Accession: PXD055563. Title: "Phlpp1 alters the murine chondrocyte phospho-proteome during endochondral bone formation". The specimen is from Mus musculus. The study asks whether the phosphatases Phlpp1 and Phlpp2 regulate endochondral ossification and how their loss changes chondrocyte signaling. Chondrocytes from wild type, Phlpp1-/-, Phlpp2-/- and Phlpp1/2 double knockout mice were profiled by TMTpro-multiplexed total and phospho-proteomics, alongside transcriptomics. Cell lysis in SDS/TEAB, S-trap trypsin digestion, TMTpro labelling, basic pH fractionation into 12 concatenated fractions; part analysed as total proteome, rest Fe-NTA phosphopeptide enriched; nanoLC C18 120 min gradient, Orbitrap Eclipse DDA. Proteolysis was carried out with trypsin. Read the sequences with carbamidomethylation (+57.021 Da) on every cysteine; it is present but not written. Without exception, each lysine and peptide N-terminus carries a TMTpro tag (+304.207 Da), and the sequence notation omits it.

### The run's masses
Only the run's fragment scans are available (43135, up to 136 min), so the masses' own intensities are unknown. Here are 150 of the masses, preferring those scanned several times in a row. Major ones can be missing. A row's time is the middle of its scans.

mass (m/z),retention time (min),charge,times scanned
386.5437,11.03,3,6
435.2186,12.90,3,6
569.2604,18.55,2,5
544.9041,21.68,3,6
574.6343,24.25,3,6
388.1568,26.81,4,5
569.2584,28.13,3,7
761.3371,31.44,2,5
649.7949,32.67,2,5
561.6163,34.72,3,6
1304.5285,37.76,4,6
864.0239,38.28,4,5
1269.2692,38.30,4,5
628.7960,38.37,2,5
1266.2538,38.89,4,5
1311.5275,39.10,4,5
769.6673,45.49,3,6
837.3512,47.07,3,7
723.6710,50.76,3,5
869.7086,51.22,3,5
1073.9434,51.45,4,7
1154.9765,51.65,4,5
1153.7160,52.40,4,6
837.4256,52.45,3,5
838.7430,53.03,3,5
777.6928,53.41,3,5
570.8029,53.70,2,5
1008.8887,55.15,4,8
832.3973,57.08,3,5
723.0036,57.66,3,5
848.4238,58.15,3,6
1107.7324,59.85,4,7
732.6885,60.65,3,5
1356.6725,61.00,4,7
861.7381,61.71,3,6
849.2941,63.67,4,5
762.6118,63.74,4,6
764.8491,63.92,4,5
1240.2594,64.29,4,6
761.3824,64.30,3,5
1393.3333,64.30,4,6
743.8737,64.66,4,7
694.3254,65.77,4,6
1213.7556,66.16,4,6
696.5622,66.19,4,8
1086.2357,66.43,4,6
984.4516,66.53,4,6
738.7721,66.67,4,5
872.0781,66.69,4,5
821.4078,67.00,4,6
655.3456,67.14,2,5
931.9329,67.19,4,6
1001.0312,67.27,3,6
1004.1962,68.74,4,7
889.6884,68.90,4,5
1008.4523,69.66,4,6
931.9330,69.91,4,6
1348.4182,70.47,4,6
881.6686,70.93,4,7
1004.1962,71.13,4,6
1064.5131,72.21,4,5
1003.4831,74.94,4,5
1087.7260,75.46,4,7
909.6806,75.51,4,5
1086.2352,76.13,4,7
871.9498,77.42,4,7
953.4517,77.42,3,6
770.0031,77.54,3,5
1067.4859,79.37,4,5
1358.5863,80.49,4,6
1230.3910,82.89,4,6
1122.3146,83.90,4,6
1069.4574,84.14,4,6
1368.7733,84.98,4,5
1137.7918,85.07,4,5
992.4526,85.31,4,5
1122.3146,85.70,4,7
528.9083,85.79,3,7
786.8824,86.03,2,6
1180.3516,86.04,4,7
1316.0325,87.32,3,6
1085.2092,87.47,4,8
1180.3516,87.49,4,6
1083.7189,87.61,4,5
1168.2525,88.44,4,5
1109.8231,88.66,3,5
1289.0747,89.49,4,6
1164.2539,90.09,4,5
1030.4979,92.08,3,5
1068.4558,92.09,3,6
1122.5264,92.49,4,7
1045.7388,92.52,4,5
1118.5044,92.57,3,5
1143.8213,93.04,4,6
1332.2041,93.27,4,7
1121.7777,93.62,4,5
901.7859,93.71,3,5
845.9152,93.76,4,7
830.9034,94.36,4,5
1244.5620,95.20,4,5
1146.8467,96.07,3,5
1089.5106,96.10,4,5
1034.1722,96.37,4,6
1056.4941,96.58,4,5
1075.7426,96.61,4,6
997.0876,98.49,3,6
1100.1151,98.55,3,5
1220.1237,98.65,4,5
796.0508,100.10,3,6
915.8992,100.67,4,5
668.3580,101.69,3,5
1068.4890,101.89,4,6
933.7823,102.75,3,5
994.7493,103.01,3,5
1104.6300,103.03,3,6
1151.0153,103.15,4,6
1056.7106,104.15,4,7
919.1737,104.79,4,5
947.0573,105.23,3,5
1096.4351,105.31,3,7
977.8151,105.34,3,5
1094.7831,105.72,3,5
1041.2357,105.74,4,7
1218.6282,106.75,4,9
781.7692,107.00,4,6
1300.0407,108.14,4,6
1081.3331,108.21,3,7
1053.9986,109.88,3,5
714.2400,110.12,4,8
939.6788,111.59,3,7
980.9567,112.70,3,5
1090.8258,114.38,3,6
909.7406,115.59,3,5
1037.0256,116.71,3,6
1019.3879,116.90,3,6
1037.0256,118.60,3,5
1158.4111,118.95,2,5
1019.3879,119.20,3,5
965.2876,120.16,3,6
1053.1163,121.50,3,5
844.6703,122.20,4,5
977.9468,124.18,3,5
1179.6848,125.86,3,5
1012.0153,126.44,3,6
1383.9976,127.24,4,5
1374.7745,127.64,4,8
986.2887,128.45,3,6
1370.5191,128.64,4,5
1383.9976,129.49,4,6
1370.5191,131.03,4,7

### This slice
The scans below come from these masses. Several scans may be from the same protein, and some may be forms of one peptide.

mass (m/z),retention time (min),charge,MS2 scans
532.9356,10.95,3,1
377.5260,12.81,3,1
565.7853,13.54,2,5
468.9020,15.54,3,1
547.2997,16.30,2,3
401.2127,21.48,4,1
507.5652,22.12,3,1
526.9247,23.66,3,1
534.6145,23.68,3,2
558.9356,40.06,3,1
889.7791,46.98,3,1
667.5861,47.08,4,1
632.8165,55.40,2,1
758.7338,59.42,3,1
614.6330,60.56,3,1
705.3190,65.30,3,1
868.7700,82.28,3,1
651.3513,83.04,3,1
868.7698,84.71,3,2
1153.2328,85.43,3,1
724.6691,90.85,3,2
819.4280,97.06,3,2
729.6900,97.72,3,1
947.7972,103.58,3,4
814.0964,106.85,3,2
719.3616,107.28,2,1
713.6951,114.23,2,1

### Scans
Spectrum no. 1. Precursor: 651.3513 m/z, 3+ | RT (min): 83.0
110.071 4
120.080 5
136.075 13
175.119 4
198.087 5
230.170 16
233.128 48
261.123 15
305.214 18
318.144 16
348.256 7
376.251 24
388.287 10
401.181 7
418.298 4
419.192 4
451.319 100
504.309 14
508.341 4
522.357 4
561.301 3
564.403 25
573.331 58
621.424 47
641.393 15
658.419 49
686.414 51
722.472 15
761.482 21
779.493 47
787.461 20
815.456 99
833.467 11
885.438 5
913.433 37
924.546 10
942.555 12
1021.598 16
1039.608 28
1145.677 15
Fragment ions: 451.319 (y1 +K), 564.403 (y2 +L), 621.424 (y3 +G), 722.472 (y4 +T), 779.493 (y5 +G), 942.555 (y6 +Y), 1039.608 (y7 +P), 376.251 (b1 +A), 504.309 (b2 +Q), 913.433 (b5 +S[+79.9663]LE), 761.482 (y5-H2O), 924.546 (y6-H2O), 1021.598 (y7-H2O), 573.331 (b3-H3PO4), 686.414 (b4-H3PO4), 815.456 (b5-H3PO4), 348.256 (a1), 885.438 (a5), 233.128 (int PY-CO), 261.123 (int PY), 318.144 (int PYG), 419.192 (int PYGT), 136.075 (Imm-Y), 305.214 (cleaved tag)
Potential peptides:
  AQS[+79.9663]LEPYGTGLK - 99%
From: KN motif and ankyrin repeat domain-containing protein 2 (Kank2, Q8BX02)

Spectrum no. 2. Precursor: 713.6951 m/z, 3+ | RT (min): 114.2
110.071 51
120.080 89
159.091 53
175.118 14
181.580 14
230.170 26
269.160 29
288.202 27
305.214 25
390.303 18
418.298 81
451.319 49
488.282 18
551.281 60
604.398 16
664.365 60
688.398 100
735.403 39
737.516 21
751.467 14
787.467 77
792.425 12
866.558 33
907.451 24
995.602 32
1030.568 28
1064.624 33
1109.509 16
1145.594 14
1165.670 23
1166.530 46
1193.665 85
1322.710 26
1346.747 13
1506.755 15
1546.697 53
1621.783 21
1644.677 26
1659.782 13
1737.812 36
Fragment ions: 175.118 (y1 +R), 288.202 (y2 +L), 488.282 (y4 +AE), 688.398 (y6 +SL), 787.467 (y7 +V), 1030.568 (y9 +GW), 1145.594 (y10 +D), 551.281 (b2 +MD), 664.365 (b3 +L), 735.403 (b4 +A), 792.425 (b5 +G), 907.451 (b6 +D), 1109.509 (b8 +SD), 1166.530 (b9 +G), 159.091 (Imm-W), 305.214 (cleaved tag)
Potential peptides:
  MDLAGDSDGWVSLAELR - 99%
From: Reticulocalbin-3 (Rcn3, Q8BH97)

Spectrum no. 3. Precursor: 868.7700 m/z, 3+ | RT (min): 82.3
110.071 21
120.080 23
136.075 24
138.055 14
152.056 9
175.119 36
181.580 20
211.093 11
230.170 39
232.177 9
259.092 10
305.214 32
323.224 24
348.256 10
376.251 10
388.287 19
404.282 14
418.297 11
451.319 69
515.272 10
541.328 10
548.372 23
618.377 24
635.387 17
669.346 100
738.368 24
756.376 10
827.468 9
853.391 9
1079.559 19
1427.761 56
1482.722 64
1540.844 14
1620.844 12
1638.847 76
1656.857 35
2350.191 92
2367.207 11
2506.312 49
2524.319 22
Fragment ions: 175.119 (y1 +R), 515.272 (y4 +GPW), 669.346 (y6 +PG), 541.328 (b4++), 1427.761 (b8), 1540.844 (b9 +L), 827.468 (b10++ +L), 738.368 (y7-H3PO4), 853.391 (y8-H3PO4), 1079.559 (y10-H3PO4), 305.214 (cleaved tag)
Potential peptides:
  KTNESGSDLLDS[+79.9663]PGGPWR - 90%
From: Oxysterol-binding protein-related protein 5 (Osbpl5, Q9ER64)

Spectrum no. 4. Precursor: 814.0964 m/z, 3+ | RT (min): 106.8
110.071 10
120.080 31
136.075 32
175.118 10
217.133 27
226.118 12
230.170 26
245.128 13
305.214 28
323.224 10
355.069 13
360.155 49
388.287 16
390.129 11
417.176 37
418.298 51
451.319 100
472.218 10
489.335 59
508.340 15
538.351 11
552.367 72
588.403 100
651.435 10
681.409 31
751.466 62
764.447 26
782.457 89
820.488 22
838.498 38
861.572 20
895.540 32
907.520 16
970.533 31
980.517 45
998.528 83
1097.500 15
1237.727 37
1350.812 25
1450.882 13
Fragment ions: 451.319 (y1 +K), 552.367 (y2 +T), 681.409 (y3 +E), 782.457 (y4 +T), 895.540 (y5 +I), 418.298 (b1 +I), 489.335 (b2 +A), 588.403 (b3 +V), 751.466 (b4 +Y), 838.498 (b5 +S), 998.528 (b6 +C), 764.447 (y4-H2O), 820.488 (b5-H2O), 980.517 (b6-H2O), 970.533 (a6), 217.133 (int PF-CO), 245.128 (int PF), 360.155 (int PFD), 417.176 (int PFDG), 120.080 (Imm-F), 136.075 (Imm-Y), 305.214 (cleaved tag)
Potential peptides:
  IAVYSCPFDGMITETK - 99%
From: T-complex protein 1 subunit theta (Cct8, P42932)

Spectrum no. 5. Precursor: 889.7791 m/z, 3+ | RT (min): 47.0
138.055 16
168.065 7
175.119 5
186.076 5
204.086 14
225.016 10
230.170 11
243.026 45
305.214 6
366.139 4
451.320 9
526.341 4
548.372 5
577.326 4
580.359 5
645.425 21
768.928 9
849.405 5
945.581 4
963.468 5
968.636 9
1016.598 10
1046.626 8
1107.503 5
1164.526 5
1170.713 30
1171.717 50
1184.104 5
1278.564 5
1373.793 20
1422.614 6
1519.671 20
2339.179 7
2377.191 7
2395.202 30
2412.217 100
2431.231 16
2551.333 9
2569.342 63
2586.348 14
Fragment ions: 451.320 (y1 +K), 548.372 (y2 +P), 645.425 (y3 +P), 945.581 (y6 +GSR), 1046.626 (y7 +T), 580.359 (y8++ +L), 577.326 (b4), 305.214 (cleaved tag)
Potential peptides:
  GGGTS[+79.9663]SGGSSSTNSLTGSRPPK - 40%
  GGGTSS[+79.9663]GGSSSTNSLTGSRPPK - 30%
  GGGTSSGGS[+79.9663]SSTNSLTGSRPPK - 5%
The fragments leave the site open.
From: Early estrogen-induced gene 1 protein (Eeig1, Q78T81), if the peptide is right

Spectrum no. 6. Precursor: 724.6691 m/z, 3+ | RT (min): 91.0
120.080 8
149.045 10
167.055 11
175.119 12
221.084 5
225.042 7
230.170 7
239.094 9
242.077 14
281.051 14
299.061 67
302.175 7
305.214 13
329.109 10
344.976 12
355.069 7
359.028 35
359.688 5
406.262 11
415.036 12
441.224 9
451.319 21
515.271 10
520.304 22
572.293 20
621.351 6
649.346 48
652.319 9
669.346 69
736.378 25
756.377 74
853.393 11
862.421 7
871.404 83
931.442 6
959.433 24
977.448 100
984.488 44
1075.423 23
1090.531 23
Relative to scan 3, the neutral mass is about 432.30 Da lighter. Shared peaks include scan 3's y1, y4 and y6.
Fragment ions: 175.119 (y1 +R), 515.271 (y4 +GPW), 572.293 (y5 +G), 669.346 (y6 +P), 756.377 (y7 +S), 871.404 (y8 +D), 984.488 (y9 +L), 406.262 (b1 +T), 520.304 (b2 +N), 649.346 (b3 +E), 736.378 (b4 +S), 1075.423 (b7 +GS[+79.9663]D), 441.224 (y3-NH3), 652.319 (y6-NH3), 853.393 (y8-H2O), 862.421 (b6-H3PO4), 977.448 (b7-H3PO4), 1090.531 (b8-H3PO4), 621.351 (a3), 305.214 (cleaved tag)
Potential peptides:
  TNESGS[+79.9663]DLLDSPGGPWR - 80%
  TNES[+79.9663]GSDLLDSPGGPWR - 15%
The fragments leave the site open.
From: Oxysterol-binding protein-related protein 5 (Osbpl5, Q9ER64)

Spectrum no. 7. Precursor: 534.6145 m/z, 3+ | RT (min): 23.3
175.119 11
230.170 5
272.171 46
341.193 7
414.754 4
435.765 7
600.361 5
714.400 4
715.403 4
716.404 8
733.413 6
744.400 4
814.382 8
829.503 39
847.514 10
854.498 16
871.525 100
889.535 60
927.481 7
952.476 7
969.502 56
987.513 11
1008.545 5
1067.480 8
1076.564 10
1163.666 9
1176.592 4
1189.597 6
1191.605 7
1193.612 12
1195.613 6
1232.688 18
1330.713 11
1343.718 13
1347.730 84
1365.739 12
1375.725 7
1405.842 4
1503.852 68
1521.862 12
Fragment ions: 175.119 (y1 +R), 272.171 (y2 +P), 1163.666 (b5), 341.193 (y3-H3PO4), 1232.688 (b6-H3PO4)
Potential peptides:
  SSHKDS[+79.9663]PR - 90%
From: U2 snRNP-associated SURP motif-containing protein (U2surp, Q6NV83)

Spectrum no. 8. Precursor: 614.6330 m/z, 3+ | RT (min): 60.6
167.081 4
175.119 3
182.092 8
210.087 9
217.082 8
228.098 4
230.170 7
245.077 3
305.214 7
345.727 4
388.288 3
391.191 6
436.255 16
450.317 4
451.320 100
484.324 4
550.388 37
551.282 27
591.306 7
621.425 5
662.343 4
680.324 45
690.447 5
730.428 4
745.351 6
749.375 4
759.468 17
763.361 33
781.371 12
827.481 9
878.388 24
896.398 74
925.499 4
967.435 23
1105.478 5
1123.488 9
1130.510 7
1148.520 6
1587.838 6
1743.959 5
Fragment ions: 451.320 (y1 +K), 550.388 (y2 +V), 621.425 (y3 +A), 436.255 (b1 +M), 551.282 (b2 +D), 680.324 (b3 +E), 781.371 (b4 +T), 896.398 (b5 +D), 967.435 (b6 +A), 690.447 (y4-H3PO4), 345.727 (y4-H3PO4++), 763.361 (b4-H2O), 878.388 (b5-H2O), 1123.488 (b8-H3PO4), 217.082 (int TD), 245.077 (int DE), 305.214 (cleaved tag)
Potential peptides:
  MDETDASS[+79.9663]AVK - 90%
  MDETDAS[+79.9663]SAVK - 5%
The fragments leave the site open.
From: TAR DNA-binding protein 43 (Tardbp, Q921F2)

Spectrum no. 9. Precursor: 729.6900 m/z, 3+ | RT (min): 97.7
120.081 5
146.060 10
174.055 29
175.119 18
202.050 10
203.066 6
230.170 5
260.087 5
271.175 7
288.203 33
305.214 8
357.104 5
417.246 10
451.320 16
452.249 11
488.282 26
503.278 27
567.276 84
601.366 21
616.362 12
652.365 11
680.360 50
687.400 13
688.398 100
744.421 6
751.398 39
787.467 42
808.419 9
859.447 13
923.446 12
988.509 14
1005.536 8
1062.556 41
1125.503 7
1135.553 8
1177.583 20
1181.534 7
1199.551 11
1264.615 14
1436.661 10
Against scan 2, the neutral mass is about 47.98 Da heavier. The peaks in common include that scan's y1, y2, y4, y6 and y7.
Fragment ions: 175.119 (y1 +R), 288.203 (y2 +L), 417.246 (y3 +E), 488.282 (y4 +A), 601.366 (y5 +L), 688.398 (y6 +S), 787.467 (y7 +V), 1005.536 (y8 +W[+31.9898]), 1062.556 (y9 +G), 1177.583 (y10 +D), 1264.615 (y11 +S), 1436.661 (y13 +GD), 452.249 (b1 +M[+15.9949]), 567.276 (b2 +D), 680.360 (b3 +L), 751.398 (b4 +A), 808.419 (b5 +G), 923.446 (b6 +D), 1125.503 (b8 +SD), 271.175 (y2-NH3), 988.509 (y8-NH3), 503.278 (b2-CH4SO), 616.362 (b3-CH4SO), 687.400 (b4-CH4SO), 744.421 (b5-CH4SO), 859.447 (b6-CH4SO), 652.365 (a3), 203.066 (int DS), 260.087 (int GDS), 305.214 (cleaved tag)
Potential peptides:
  M[+15.9949]DLAGDSDGW[+31.9898]VSLAELR - 90%
From: Reticulocalbin-3 (Rcn3, Q8BH97)

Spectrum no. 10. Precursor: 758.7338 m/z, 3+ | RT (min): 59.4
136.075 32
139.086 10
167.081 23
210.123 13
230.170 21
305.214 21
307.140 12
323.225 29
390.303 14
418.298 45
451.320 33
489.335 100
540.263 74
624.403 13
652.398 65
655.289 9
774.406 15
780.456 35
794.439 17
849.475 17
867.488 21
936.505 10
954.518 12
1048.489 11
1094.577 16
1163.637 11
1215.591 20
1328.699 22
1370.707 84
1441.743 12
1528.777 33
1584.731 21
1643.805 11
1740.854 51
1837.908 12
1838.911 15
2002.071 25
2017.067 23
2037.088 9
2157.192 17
Fragment ions: 451.320 (y1 +K), 1328.699 (b6), 305.214 (cleaved tag)
Potential peptides:
  KMDETDAS[+79.9663]SAVK - 30%
  KMDETDASS[+79.9663]AVK - 30%
The fragments leave the site open.
From: TAR DNA-binding protein 43 (Tardbp, Q921F2), if the peptide is right

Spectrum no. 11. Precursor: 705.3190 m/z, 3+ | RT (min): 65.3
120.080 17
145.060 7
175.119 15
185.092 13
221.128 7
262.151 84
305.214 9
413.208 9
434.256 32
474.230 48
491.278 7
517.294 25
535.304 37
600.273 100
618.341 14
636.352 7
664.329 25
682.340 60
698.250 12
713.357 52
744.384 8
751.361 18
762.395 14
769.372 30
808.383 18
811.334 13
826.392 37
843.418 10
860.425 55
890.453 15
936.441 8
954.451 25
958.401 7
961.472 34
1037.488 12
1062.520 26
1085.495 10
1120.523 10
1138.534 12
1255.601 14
Fragment ions: 175.119 (y1 +R), 262.151 (y2 +S), 474.230 (y4 +PD), 698.250 (y6 +GS[+79.9663]), 811.334 (y7 +L), 958.401 (y8 +F), 434.256 (b1 +E), 535.304 (b2 +T), 682.340 (b3 +M[+15.9949]), 769.372 (b4 +S), 826.392 (b5 +G), 954.451 (b6 +Q), 600.273 (y6-H3PO4), 713.357 (y7-H3PO4), 860.425 (y8-H3PO4), 961.472 (y9-H3PO4), 1062.520 (y10-H3PO4), 517.294 (b2-H2O), 618.341 (b3-CH4SO), 664.329 (b3-H2O), 751.361 (b4-H2O), 762.395 (b5-CH4SO), 808.383 (b5-H2O), 890.453 (b6-CH4SO), 936.441 (b6-H2O), 1037.488 (b7-H2O), 1138.534 (b8-H2O), 145.060 (int SG), 120.080 (Imm-F), 305.214 (cleaved tag)
Potential peptides:
  ETM[+15.9949]SGQTTFLGS[+79.9663]PDSR - 99%
From: Oxysterol-binding protein-related protein 5 (Osbpl5, Q9ER64)

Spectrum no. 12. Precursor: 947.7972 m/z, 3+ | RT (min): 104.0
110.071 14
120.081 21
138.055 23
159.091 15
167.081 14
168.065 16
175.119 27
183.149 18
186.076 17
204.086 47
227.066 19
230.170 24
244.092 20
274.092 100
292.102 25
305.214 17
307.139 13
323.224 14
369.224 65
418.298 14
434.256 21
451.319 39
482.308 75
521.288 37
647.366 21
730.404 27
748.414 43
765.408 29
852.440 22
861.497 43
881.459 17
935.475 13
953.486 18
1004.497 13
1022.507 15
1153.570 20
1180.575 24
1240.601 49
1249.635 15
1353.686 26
Fragment ions: 175.119 (y1 +R), 369.224 (y3 +PP), 482.308 (y4 +I), 881.459 (y7 +HFD), 1153.570 (y10 +GSQ), 1240.601 (y11 +S), 1353.686 (y12 +L), 434.256 (b1 +E), 521.288 (b2 +S), 765.408 (b4 +PF), 852.440 (b5 +S), 953.486 (b6 +T), 935.475 (b6-H2O), 1022.507 (b7-H2O), 1180.575 (b9-H3PO4), 110.071 (Imm-H), 120.081 (Imm-F), 305.214 (cleaved tag)
Potential peptides:
  ESPFSTSAS[+79.9663]PLLSGSQHFDIPPR - 90%
  ESPFSTS[+79.9663]ASPLLSGSQHFDIPPR - 10%
The fragments leave the site open.
From: Exportin-1 (Xpo1, Q6P5F9)

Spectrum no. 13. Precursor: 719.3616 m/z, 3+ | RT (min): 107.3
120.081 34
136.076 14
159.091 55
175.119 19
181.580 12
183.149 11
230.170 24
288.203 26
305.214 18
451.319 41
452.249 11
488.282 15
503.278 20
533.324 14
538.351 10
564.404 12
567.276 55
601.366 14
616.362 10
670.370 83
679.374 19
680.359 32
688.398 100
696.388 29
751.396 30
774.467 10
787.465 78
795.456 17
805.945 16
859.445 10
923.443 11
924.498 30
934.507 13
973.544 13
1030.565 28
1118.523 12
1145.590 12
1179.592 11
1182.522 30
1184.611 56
Fragment ions: 175.119 (y1 +R), 288.203 (y2 +L), 488.282 (y4 +AE), 601.366 (y5 +L), 688.398 (y6 +S), 787.465 (y7 +V), 973.544 (y8 +W), 1030.565 (y9 +G), 1145.590 (y10 +D), 452.249 (b1 +M[+15.9949]), 567.276 (b2 +D), 680.359 (b3 +L), 751.396 (b4 +A), 923.443 (b6 +GD), 1182.522 (b9 +SDG), 503.278 (b2-CH4SO), 616.362 (b3-CH4SO), 859.445 (b6-CH4SO), 1118.523 (b9-CH4SO), 159.091 (Imm-W), 305.214 (cleaved tag)
Potential peptides:
  M[+15.9949]DLAGDSDGWVSLAELR as its M+1 isotope - 99%
From: Reticulocalbin-3 (Rcn3, Q8BH97)

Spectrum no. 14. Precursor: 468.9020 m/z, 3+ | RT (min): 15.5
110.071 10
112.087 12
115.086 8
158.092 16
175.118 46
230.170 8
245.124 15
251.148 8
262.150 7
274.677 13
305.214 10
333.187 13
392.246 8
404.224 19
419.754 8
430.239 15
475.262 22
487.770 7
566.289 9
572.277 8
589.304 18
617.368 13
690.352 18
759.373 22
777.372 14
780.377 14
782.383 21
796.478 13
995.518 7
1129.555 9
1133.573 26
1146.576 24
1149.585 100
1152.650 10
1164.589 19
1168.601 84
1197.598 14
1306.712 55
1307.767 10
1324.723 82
Fragment ions: 175.118 (y1 +R), 262.150 (y2 +S), 333.187 (y3 +A), 404.224 (y4 +A), 475.262 (y5 +A), 589.304 (y6 +N), 690.352 (y7 +T), 392.246 (b1 +S), 274.677 (b2++ +R), 572.277 (b8++), 158.092 (y1-NH3), 245.124 (y2-NH3), 759.373 (y8-H3PO4), 617.368 (b3-H3PO4), 487.770 (b7-H3PO4++), 112.087 (Imm-R-NH3), 305.214 (cleaved tag)
Potential peptides:
  SRS[+79.9663]TNAAASR - 95%
From: Arginine and glutamate-rich protein 1 (Arglu1, Q3UL36)

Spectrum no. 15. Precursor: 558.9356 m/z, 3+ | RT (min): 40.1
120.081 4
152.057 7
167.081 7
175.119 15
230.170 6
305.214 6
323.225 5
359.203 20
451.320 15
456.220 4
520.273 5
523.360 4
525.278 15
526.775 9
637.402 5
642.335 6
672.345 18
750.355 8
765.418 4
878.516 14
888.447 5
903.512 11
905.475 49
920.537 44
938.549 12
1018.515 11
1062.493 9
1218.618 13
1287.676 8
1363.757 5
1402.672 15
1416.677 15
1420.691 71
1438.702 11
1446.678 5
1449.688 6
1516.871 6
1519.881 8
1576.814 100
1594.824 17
Fragment ions: 175.119 (y1 +R), 359.203 (y3 +PS), 905.475 (b5), 526.775 (b6++ +F), 525.278 (y5-H3PO4), 672.345 (y6-H3PO4), 888.447 (b5-NH3), 1218.618 (b8-H3PO4), 120.081 (Imm-F), 305.214 (cleaved tag)
Potential peptides:
  RQNSDFPS[+79.9663]PSR - 90%
From: Centromere protein L (Cenpl, Q3U3S3)

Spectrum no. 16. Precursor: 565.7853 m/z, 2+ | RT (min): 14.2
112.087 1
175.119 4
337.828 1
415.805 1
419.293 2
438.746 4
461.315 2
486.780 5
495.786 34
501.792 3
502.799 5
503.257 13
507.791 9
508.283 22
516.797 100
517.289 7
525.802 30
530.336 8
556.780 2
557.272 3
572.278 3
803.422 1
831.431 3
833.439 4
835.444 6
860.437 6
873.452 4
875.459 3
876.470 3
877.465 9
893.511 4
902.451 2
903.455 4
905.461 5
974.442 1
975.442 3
Fragment ions: 175.119 (y1 +R), 503.257 (y5), 461.315 (b1 +R), 572.278 (y6-H3PO4), 530.336 (b2-H3PO4), 516.797 (prec-H3PO4++), 556.780 (prec-H2O++), 557.272 (prec-NH3++), 112.087 (Imm-R-NH3)
Potential peptides:
  RS[+79.9663]PSGSR - 95%
From: U2 snRNP-associated SURP motif-containing protein (U2surp, Q6NV83) (or a close relative)

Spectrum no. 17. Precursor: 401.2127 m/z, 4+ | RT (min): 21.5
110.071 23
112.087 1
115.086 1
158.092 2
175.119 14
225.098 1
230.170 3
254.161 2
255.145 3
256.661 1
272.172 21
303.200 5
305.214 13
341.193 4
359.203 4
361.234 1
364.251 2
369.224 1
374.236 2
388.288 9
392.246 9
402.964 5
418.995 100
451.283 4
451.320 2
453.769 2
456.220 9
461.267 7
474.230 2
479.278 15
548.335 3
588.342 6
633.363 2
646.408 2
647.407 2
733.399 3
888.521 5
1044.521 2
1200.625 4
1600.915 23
Fragment ions: 175.119 (y1 +R), 272.172 (y2 +P), 359.203 (y3 +S), 474.230 (y4 +D), 453.769 (y5++ +K), 392.246 (b1 +S), 158.092 (y1-NH3), 254.161 (y2-H2O), 255.145 (y2-NH3), 341.193 (y3-H2O), 456.220 (y4-H2O), 888.521 (y5-H2O), 461.267 (b2-H3PO4), 364.251 (a1), 110.071 (Imm-H), 112.087 (Imm-R-NH3), 305.214 (cleaved tag)
Potential peptides:
  SS[+79.9663]HKDSPR - 70%
  SSHKDS[+79.9663]PR - 25%
The fragments leave the site open.
From: U2 snRNP-associated SURP motif-containing protein (U2surp, Q6NV83)

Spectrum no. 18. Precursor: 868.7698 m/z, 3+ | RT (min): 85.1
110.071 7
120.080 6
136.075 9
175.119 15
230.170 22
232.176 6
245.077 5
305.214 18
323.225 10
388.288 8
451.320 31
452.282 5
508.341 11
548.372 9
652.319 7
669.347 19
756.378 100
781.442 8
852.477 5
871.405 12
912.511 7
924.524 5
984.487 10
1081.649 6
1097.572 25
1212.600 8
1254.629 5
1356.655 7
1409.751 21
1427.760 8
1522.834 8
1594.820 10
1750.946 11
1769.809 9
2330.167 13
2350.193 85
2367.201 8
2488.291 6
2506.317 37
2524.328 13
Fragment ions: 175.119 (y1 +R), 669.347 (y6), 756.378 (y7 +S), 871.405 (y8 +D), 984.487 (y9 +L), 1097.572 (y10 +L), 1212.600 (y11 +D), 1356.655 (y13 +GS), 1081.649 (b4), 652.319 (y6-NH3), 1769.809 (y17-H3PO4), 1409.751 (b8-H3PO4), 1522.834 (b9-H3PO4), 1750.946 (b11-H3PO4), 305.214 (cleaved tag)
Potential peptides:
  KTNES[+79.9663]GSDLLDSPGGPWR - 90%
  KTNESGS[+79.9663]DLLDSPGGPWR - 5%
The fragments leave the site open.
From: Oxysterol-binding protein-related protein 5 (Osbpl5, Q9ER64)

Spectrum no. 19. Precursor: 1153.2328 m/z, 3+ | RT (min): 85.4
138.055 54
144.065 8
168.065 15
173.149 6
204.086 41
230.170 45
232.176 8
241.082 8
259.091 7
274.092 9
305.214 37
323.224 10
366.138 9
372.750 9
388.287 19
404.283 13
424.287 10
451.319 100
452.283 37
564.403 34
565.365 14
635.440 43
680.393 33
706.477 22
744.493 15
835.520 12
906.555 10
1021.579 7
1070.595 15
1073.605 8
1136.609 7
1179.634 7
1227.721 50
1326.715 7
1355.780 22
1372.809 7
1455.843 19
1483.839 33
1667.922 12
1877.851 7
Fragment ions: 451.319 (y1 +K), 564.403 (y2 +L), 635.440 (y3 +A), 706.477 (y4 +A), 835.520 (y5 +E), 906.555 (y6 +A), 1021.579 (y7 +D), 1136.609 (y8 +D), 452.283 (b1 +F), 565.365 (b2 +I), 680.393 (b3 +D), 1227.721 (b5 +KD), 1355.780 (b6 +Q), 1483.839 (b7 +Q), 1667.922 (b9 +PS), 424.287 (a1), 1455.843 (a7), 305.214 (cleaved tag)
Potential peptides:
  FIDKDQQPSGS[+79.9663]EGEDDDAEAALK - 85%
  FIDKDQQPS[+79.9663]GSEGEDDDAEAALK - 15%
The fragments leave the site open.
From: THUMP domain-containing protein 1 (Thumpd1, Q99J36)

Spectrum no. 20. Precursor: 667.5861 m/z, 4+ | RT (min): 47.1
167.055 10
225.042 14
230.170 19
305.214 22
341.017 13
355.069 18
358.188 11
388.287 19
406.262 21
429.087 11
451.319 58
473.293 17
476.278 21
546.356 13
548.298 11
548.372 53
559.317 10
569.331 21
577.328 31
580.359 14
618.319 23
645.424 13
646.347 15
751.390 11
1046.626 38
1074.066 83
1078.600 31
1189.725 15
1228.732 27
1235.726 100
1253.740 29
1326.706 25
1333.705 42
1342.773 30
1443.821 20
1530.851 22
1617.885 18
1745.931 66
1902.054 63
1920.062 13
Fragment ions: 451.319 (y1 +K), 548.372 (y2 +P), 645.424 (y3 +P), 473.293 (y6++ +GSR), 1046.626 (y7 +T), 580.359 (y8++ +L), 1326.706 (y9 +S[+79.9663]), 476.278 (b3 +GGG), 577.328 (b4 +T), 751.390 (b6 +SS), 1228.732 (y9-H3PO4), 1342.773 (y10-H3PO4), 1443.821 (y11-H3PO4), 1530.851 (y12-H3PO4), 1617.885 (y13-H3PO4), 559.317 (b4-H2O), 646.347 (b5-H2O), 305.214 (cleaved tag)
Potential peptides:
  GGGTSSGGSSSTNS[+79.9663]LTGSRPPK - 70%
  GGGTSSGGSSST[+79.9663]NSLTGSRPPK - 10%
  GGGTSSGGSSS[+79.9663]TNSLTGSRPPK - 10%
  GGGTSSGGSS[+79.9663]STNSLTGSRPPK - 5%
The fragments leave the site open.
From: Early estrogen-induced gene 1 protein (Eeig1, Q78T81)

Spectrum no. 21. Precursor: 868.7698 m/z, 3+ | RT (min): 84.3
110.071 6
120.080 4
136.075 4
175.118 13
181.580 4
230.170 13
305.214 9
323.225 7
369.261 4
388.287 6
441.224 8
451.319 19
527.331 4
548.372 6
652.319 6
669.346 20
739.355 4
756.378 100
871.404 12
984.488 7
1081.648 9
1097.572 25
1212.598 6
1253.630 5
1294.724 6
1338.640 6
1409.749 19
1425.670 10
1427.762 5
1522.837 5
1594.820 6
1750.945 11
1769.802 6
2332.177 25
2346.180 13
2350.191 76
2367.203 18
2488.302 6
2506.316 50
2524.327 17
The same precursor as scan 18. A modification may sit on another residue here, which would move the fragments between the two sites. Shared peaks include scan 18's b4, y1, y6, y7, y8, y9, y10 and y11.
Fragment ions: 175.118 (y1 +R), 669.346 (y6), 756.378 (y7 +S), 871.404 (y8 +D), 984.488 (y9 +L), 1097.572 (y10 +L), 1212.598 (y11 +D), 369.261 (b1++ +K), 1081.648 (b4 +TNE), 441.224 (y3-NH3), 652.319 (y6-NH3), 739.355 (y7-NH3), 1338.640 (y13-H3PO4), 1425.670 (y14-H3PO4), 1769.802 (y17-H3PO4), 1294.724 (b7-H3PO4), 1409.749 (b8-H3PO4), 1522.837 (b9-H3PO4), 1750.945 (b11-H3PO4), 305.214 (cleaved tag)
Potential peptides:
  KTNESGS[+79.9663]DLLDSPGGPWR - 85%
  KTNES[+79.9663]GSDLLDSPGGPWR - 15%
The fragments leave the site open.
From: Oxysterol-binding protein-related protein 5 (Osbpl5, Q9ER64)

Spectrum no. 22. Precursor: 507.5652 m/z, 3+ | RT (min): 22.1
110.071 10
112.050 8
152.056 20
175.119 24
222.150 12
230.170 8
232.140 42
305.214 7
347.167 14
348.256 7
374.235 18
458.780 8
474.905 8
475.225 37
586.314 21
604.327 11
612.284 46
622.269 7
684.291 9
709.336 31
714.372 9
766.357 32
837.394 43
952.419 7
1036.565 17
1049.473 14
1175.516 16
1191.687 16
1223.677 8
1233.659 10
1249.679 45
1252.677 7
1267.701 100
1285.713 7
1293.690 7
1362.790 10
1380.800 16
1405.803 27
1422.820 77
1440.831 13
Fragment ions: 175.119 (y1 +R), 475.225 (y4 +GQD), 612.284 (y5 +H), 709.336 (y6 +P), 766.357 (y7 +G), 837.394 (y8 +A), 952.419 (y9 +D), 1049.473 (y10 +P), 684.291 (b3 +S[+79.9663]PD), 586.314 (b3-H3PO4), 714.372 (b5-H3PO4), 474.905 (prec-H3PO4+++), 110.071 (Imm-H), 305.214 (cleaved tag)
Potential peptides:
  S[+79.9663]PDAGPHGQDR - 99%
From: Reticulocalbin-3 (Rcn3, Q8BH97)

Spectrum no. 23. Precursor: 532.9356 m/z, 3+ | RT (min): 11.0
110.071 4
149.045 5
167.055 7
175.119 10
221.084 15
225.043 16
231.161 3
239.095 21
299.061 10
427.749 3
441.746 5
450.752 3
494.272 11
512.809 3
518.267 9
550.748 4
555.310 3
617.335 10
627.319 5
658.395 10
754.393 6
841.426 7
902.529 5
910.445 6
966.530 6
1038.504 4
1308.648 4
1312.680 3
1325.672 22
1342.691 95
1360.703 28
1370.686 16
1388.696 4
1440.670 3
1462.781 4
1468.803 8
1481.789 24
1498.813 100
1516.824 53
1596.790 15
Fragment ions: 175.119 (y1 +R), 518.267 (y4 +QSQ), 617.335 (y5 +V), 754.393 (y6 +H), 841.426 (y7 +S), 231.161 (b1++ +R), 910.445 (y8-H3PO4), 1038.504 (y9-H3PO4), 658.395 (b3-H3PO4), 441.746 (b5-H3PO4++), 555.310 (b7-H3PO4++), 1596.790 (prec), 110.071 (Imm-H)
Potential peptides:
  RQS[+79.9663]SHVQSQR - 85%
From: Stomatin (Stom, P54116)

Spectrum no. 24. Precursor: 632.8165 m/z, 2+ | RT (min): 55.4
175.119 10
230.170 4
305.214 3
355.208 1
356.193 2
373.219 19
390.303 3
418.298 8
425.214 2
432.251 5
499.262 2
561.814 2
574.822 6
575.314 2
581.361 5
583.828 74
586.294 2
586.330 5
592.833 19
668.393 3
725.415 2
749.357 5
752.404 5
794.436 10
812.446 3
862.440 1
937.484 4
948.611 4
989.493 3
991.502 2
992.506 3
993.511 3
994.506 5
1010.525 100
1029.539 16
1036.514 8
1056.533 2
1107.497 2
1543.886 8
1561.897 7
Fragment ions: 175.119 (y1 +R), 373.219 (y3 +PT), 418.298 (b1 +L), 581.361 (b2 +Y), 668.393 (b3 +S), 725.415 (b4 +G), 355.208 (y3-H2O), 356.193 (y3-NH3), 499.262 (y5-H3PO4), 586.294 (y6-H3PO4), 749.357 (y7-H3PO4), 794.436 (b5-H3PO4), 390.303 (a1), 583.828 (prec-H3PO4++), 305.214 (cleaved tag)
Potential peptides:
  LYSGS[+79.9663]PTR - 99%
From: GATOR2 complex protein WDR59 (Wdr59, Q8C0M0)

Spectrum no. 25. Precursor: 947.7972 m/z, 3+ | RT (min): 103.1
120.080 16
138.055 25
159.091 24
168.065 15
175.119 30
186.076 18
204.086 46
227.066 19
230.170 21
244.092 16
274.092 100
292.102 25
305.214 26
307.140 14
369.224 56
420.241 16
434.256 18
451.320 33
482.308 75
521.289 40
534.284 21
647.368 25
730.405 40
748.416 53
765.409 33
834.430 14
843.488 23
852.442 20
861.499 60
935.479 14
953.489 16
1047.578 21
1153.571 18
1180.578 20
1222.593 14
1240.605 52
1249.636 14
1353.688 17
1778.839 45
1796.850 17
The same precursor as scan 12. Shared peaks include scan 12's b5, b6, y1, y3, y4, y10, y11 and y12.
Fragment ions: 175.119 (y1 +R), 369.224 (y3 +PP), 482.308 (y4 +I), 1153.571 (y10), 1240.605 (y11 +S), 1353.688 (y12 +L), 434.256 (b1 +E), 521.289 (b2 +S), 765.409 (b4 +PF), 852.442 (b5 +S), 953.489 (b6 +T), 1222.593 (y11-H2O), 834.430 (b5-H2O), 935.479 (b6-H2O), 1180.578 (b9-H3PO4), 120.080 (Imm-F), 305.214 (cleaved tag)
Potential peptides:
  ESPFSTSAS[+79.9663]PLLSGSQHFDIPPR - 75%
  ESPFSTS[+79.9663]ASPLLSGSQHFDIPPR - 20%
The fragments leave the site open.
From: Exportin-1 (Xpo1, Q6P5F9)

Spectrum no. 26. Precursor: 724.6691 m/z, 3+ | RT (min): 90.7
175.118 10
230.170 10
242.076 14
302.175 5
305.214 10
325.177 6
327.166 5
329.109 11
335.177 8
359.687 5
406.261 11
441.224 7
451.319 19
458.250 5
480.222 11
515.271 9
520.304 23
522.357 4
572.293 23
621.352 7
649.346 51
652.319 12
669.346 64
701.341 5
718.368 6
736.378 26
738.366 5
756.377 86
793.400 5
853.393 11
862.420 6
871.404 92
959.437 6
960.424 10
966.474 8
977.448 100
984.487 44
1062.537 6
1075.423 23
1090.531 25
Relative to scan 18, the neutral mass is about 432.30 Da lighter. The peaks in common include that scan's y1, y6, y7, y8 and y9. Moved by the same mass: scan 18's b4 to 649.346 (b3 here).
Fragment ions: 175.118 (y1 +R), 458.250 (y3 +PW), 515.271 (y4 +G), 572.293 (y5 +G), 669.346 (y6 +P), 335.177 (y6++), 756.377 (y7 +S), 871.404 (y8 +D), 984.487 (y9 +L), 406.261 (b1 +T), 520.304 (b2 +N), 649.346 (b3 +E), 736.378 (b4 +S), 793.400 (b5 +G), 1075.423 (b7 +S[+79.9663]D), 441.224 (y3-NH3), 652.319 (y6-NH3), 738.366 (y7-H2O), 853.393 (y8-H2O), 966.474 (y9-H2O), 718.368 (b4-H2O), 862.420 (b6-H3PO4), 977.448 (b7-H3PO4), 1090.531 (b8-H3PO4), 621.352 (a3), 305.214 (cleaved tag)
Potential peptides:
  TNESGS[+79.9663]DLLDSPGGPWR - 98%
From: Oxysterol-binding protein-related protein 5 (Osbpl5, Q9ER64)

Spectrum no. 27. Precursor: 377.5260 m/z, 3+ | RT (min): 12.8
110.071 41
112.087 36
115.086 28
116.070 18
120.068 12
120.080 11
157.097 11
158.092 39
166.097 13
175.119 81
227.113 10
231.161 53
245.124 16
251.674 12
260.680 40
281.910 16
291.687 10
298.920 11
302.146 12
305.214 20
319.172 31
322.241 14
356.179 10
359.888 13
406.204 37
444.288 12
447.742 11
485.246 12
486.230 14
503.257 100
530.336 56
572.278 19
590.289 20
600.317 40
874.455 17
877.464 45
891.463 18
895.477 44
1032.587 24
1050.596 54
Fragment ions: 175.119 (y1 +R), 319.172 (y3 +GS), 406.204 (y4 +S), 503.257 (y5 +P), 231.161 (b1++ +R), 158.092 (y1-NH3), 245.124 (y2-NH3), 302.146 (y3-NH3), 485.246 (y5-H2O), 486.230 (y5-NH3), 572.278 (y6-H3PO4), 530.336 (b2-H3PO4), 600.317 (a2), 112.087 (Imm-R-NH3), 305.214 (cleaved tag)
Potential peptides:
  RS[+79.9663]PSGSR - 99%
From: U2 snRNP-associated SURP motif-containing protein (U2surp, Q6NV83) (or a close relative)

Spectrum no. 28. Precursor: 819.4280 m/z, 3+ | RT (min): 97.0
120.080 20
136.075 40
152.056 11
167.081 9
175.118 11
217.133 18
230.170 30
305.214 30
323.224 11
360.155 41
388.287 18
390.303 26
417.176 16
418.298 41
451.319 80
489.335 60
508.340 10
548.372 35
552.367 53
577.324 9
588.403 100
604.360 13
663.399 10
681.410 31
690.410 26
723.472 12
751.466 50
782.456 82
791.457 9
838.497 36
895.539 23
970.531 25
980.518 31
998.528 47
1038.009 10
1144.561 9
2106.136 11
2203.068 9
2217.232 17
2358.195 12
Against scan 4, this peptide measures about 15.99 Da heavier. The peaks in common include that scan's b4, b5, b6, y1, y2, y3, y4 and y5.
Fragment ions: 451.319 (y1 +K), 552.367 (y2 +T), 681.410 (y3 +E), 782.456 (y4 +T), 895.539 (y5 +I), 418.298 (b1 +I), 489.335 (b2 +A), 588.403 (b3 +V), 751.466 (b4 +Y), 838.497 (b5 +S), 998.528 (b6 +C), 663.399 (y3-H2O), 980.518 (b6-H2O), 390.303 (a1), 723.472 (a4), 970.531 (a6), 360.155 (int PFD), 417.176 (int PFDG), 120.080 (Imm-F), 136.075 (Imm-Y), 305.214 (cleaved tag)
Potential peptides:
  IAVYSCPFDGM[+15.9949]ITETK - 99%
From: T-complex protein 1 subunit theta (Cct8, P42932)

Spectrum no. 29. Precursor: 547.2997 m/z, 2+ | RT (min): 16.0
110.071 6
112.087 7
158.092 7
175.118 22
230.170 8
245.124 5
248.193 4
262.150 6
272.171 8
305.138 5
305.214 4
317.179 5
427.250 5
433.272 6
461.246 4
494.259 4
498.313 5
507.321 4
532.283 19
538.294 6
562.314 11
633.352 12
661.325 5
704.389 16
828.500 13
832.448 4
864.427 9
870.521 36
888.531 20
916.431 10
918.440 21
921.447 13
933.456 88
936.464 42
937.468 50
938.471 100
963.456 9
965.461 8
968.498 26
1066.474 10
Fragment ions: 175.118 (y1 +R), 262.150 (y2 +S), 461.246 (y4 +AQ), 532.283 (y5 +A), 661.325 (y6 +E), 433.272 (b1 +Q), 562.314 (b2 +E), 633.352 (b3 +A), 704.389 (b4 +A), 832.448 (b5 +Q), 158.092 (y1-NH3), 245.124 (y2-NH3), 538.294 (prec-H2O++), 112.087 (Imm-R-NH3), 305.214 (cleaved tag)
Potential peptides:
  QEAAQSR - 99%
From: PAT complex subunit CCDC47 (Ccdc47, Q9D024)

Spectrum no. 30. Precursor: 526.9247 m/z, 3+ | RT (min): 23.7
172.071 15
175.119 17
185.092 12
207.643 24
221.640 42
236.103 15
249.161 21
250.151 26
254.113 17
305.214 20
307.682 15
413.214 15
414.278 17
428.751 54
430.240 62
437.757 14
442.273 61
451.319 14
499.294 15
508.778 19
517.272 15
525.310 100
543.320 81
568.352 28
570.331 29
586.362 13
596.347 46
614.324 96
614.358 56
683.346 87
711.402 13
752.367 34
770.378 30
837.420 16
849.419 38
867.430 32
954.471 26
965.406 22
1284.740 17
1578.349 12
Fragment ions: 175.119 (y1 +R), 430.240 (y4 +PGT), 517.272 (y5 +S), 614.324 (y6 +P), 965.406 (y9 +PSS[+79.9663]), 442.273 (b1 +H), 221.640 (b1++), 543.320 (b2 +T), 614.358 (b3 +A), 307.682 (b3++), 413.214 (y4-NH3), 683.346 (y7-H3PO4), 770.378 (y8-H3PO4), 867.430 (y9-H3PO4), 525.310 (b2-H2O), 596.347 (b3-H2O), 414.278 (a1), 586.362 (a3), 185.092 (int PS), 305.214 (cleaved tag)
Potential peptides:
  HTAPSS[+79.9663]PSPGTR - 98%
From: Transforming growth factor-beta receptor-associated protein 1 (Tgfbrap1, Q3UR70)

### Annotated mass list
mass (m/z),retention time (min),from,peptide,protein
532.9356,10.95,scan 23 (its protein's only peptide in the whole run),RQS[+79.9663]SHVQSQR,Stom (rests on one peptide)
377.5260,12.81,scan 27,RS[+79.9663]PSGSR,U2surp (or a close relative)
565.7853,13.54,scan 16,RS[+79.9663]PSGSR,U2surp (or a close relative)
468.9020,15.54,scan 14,SRS[+79.9663]TNAAASR,Arglu1
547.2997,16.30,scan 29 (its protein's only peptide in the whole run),QEAAQSR,Ccdc47 (rests on one peptide)
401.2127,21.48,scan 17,SS[+79.9663]HKDSPR (site uncertain),U2surp
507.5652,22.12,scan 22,S[+79.9663]PDAGPHGQDR,Rcn3
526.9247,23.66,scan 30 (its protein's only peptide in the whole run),HTAPSS[+79.9663]PSPGTR,Tgfbrap1 (rests on one peptide)
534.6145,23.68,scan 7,SSHKDS[+79.9663]PR,U2surp
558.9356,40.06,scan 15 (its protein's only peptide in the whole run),RQNSDFPS[+79.9663]PSR,Cenpl (rests on one peptide)
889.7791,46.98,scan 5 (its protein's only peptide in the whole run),GGGTS[+79.9663]SGGSSSTNSLTGSRPPK (only a guess),"Eeig1, if the peptide is right (rests on one peptide)"
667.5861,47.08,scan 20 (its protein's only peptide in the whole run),GGGTSSGGSSSTNS[+79.9663]LTGSRPPK (site uncertain),Eeig1 (rests on one peptide)
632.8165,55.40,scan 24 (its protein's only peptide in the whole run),LYSGS[+79.9663]PTR,Wdr59 (rests on one peptide)
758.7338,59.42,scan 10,KMDETDAS[+79.9663]SAVK (only a guess),"Tardbp, if the peptide is right"
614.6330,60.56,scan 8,MDETDASS[+79.9663]AVK (site uncertain),Tardbp
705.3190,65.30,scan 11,ETM[+15.9949]SGQTTFLGS[+79.9663]PDSR,Osbpl5
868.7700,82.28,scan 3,KTNESGSDLLDS[+79.9663]PGGPWR,Osbpl5
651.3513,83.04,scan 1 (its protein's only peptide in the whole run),AQS[+79.9663]LEPYGTGLK,Kank2 (rests on one peptide)
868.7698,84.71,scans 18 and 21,KTNES[+79.9663]GSDLLDSPGGPWR (site uncertain),Osbpl5
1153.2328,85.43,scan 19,FIDKDQQPSGS[+79.9663]EGEDDDAEAALK (site uncertain),Thumpd1
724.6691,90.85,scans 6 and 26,TNESGS[+79.9663]DLLDSPGGPWR,Osbpl5
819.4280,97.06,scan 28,IAVYSCPFDGM[+15.9949]ITETK,Cct8
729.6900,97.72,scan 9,M[+15.9949]DLAGDSDGW[+31.9898]VSLAELR,Rcn3
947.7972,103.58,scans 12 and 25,ESPFSTSAS[+79.9663]PLLSGSQHFDIPPR (site uncertain),Xpo1
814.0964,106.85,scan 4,IAVYSCPFDGMITETK,Cct8
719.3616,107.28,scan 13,M[+15.9949]DLAGDSDGWVSLAELR as its M+1 isotope,Rcn3
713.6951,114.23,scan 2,MDLAGDSDGWVSLAELR,Rcn3

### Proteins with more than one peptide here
- Scans 2, 9, 13 and 22: 2 peptides of Reticulocalbin-3 (Rcn3, Q8BH97). These scans cover residues 23-33 and 87-103 of its 328 residues.
- Scans 3, 6, 11, 18, 21 and 26: 3 peptides of Oxysterol-binding protein-related protein 5 (Osbpl5, Q9ER64). These scans cover residues 321-338 and 735-750 of its 874 residues.
- Scans 7, 16, 17 and 27: 2 peptides of U2 snRNP-associated SURP motif-containing protein (U2surp, Q6NV83). These scans cover residues 969-976 and 984-990 of its 1029 residues. 1 of the peptides could also come from a close relative.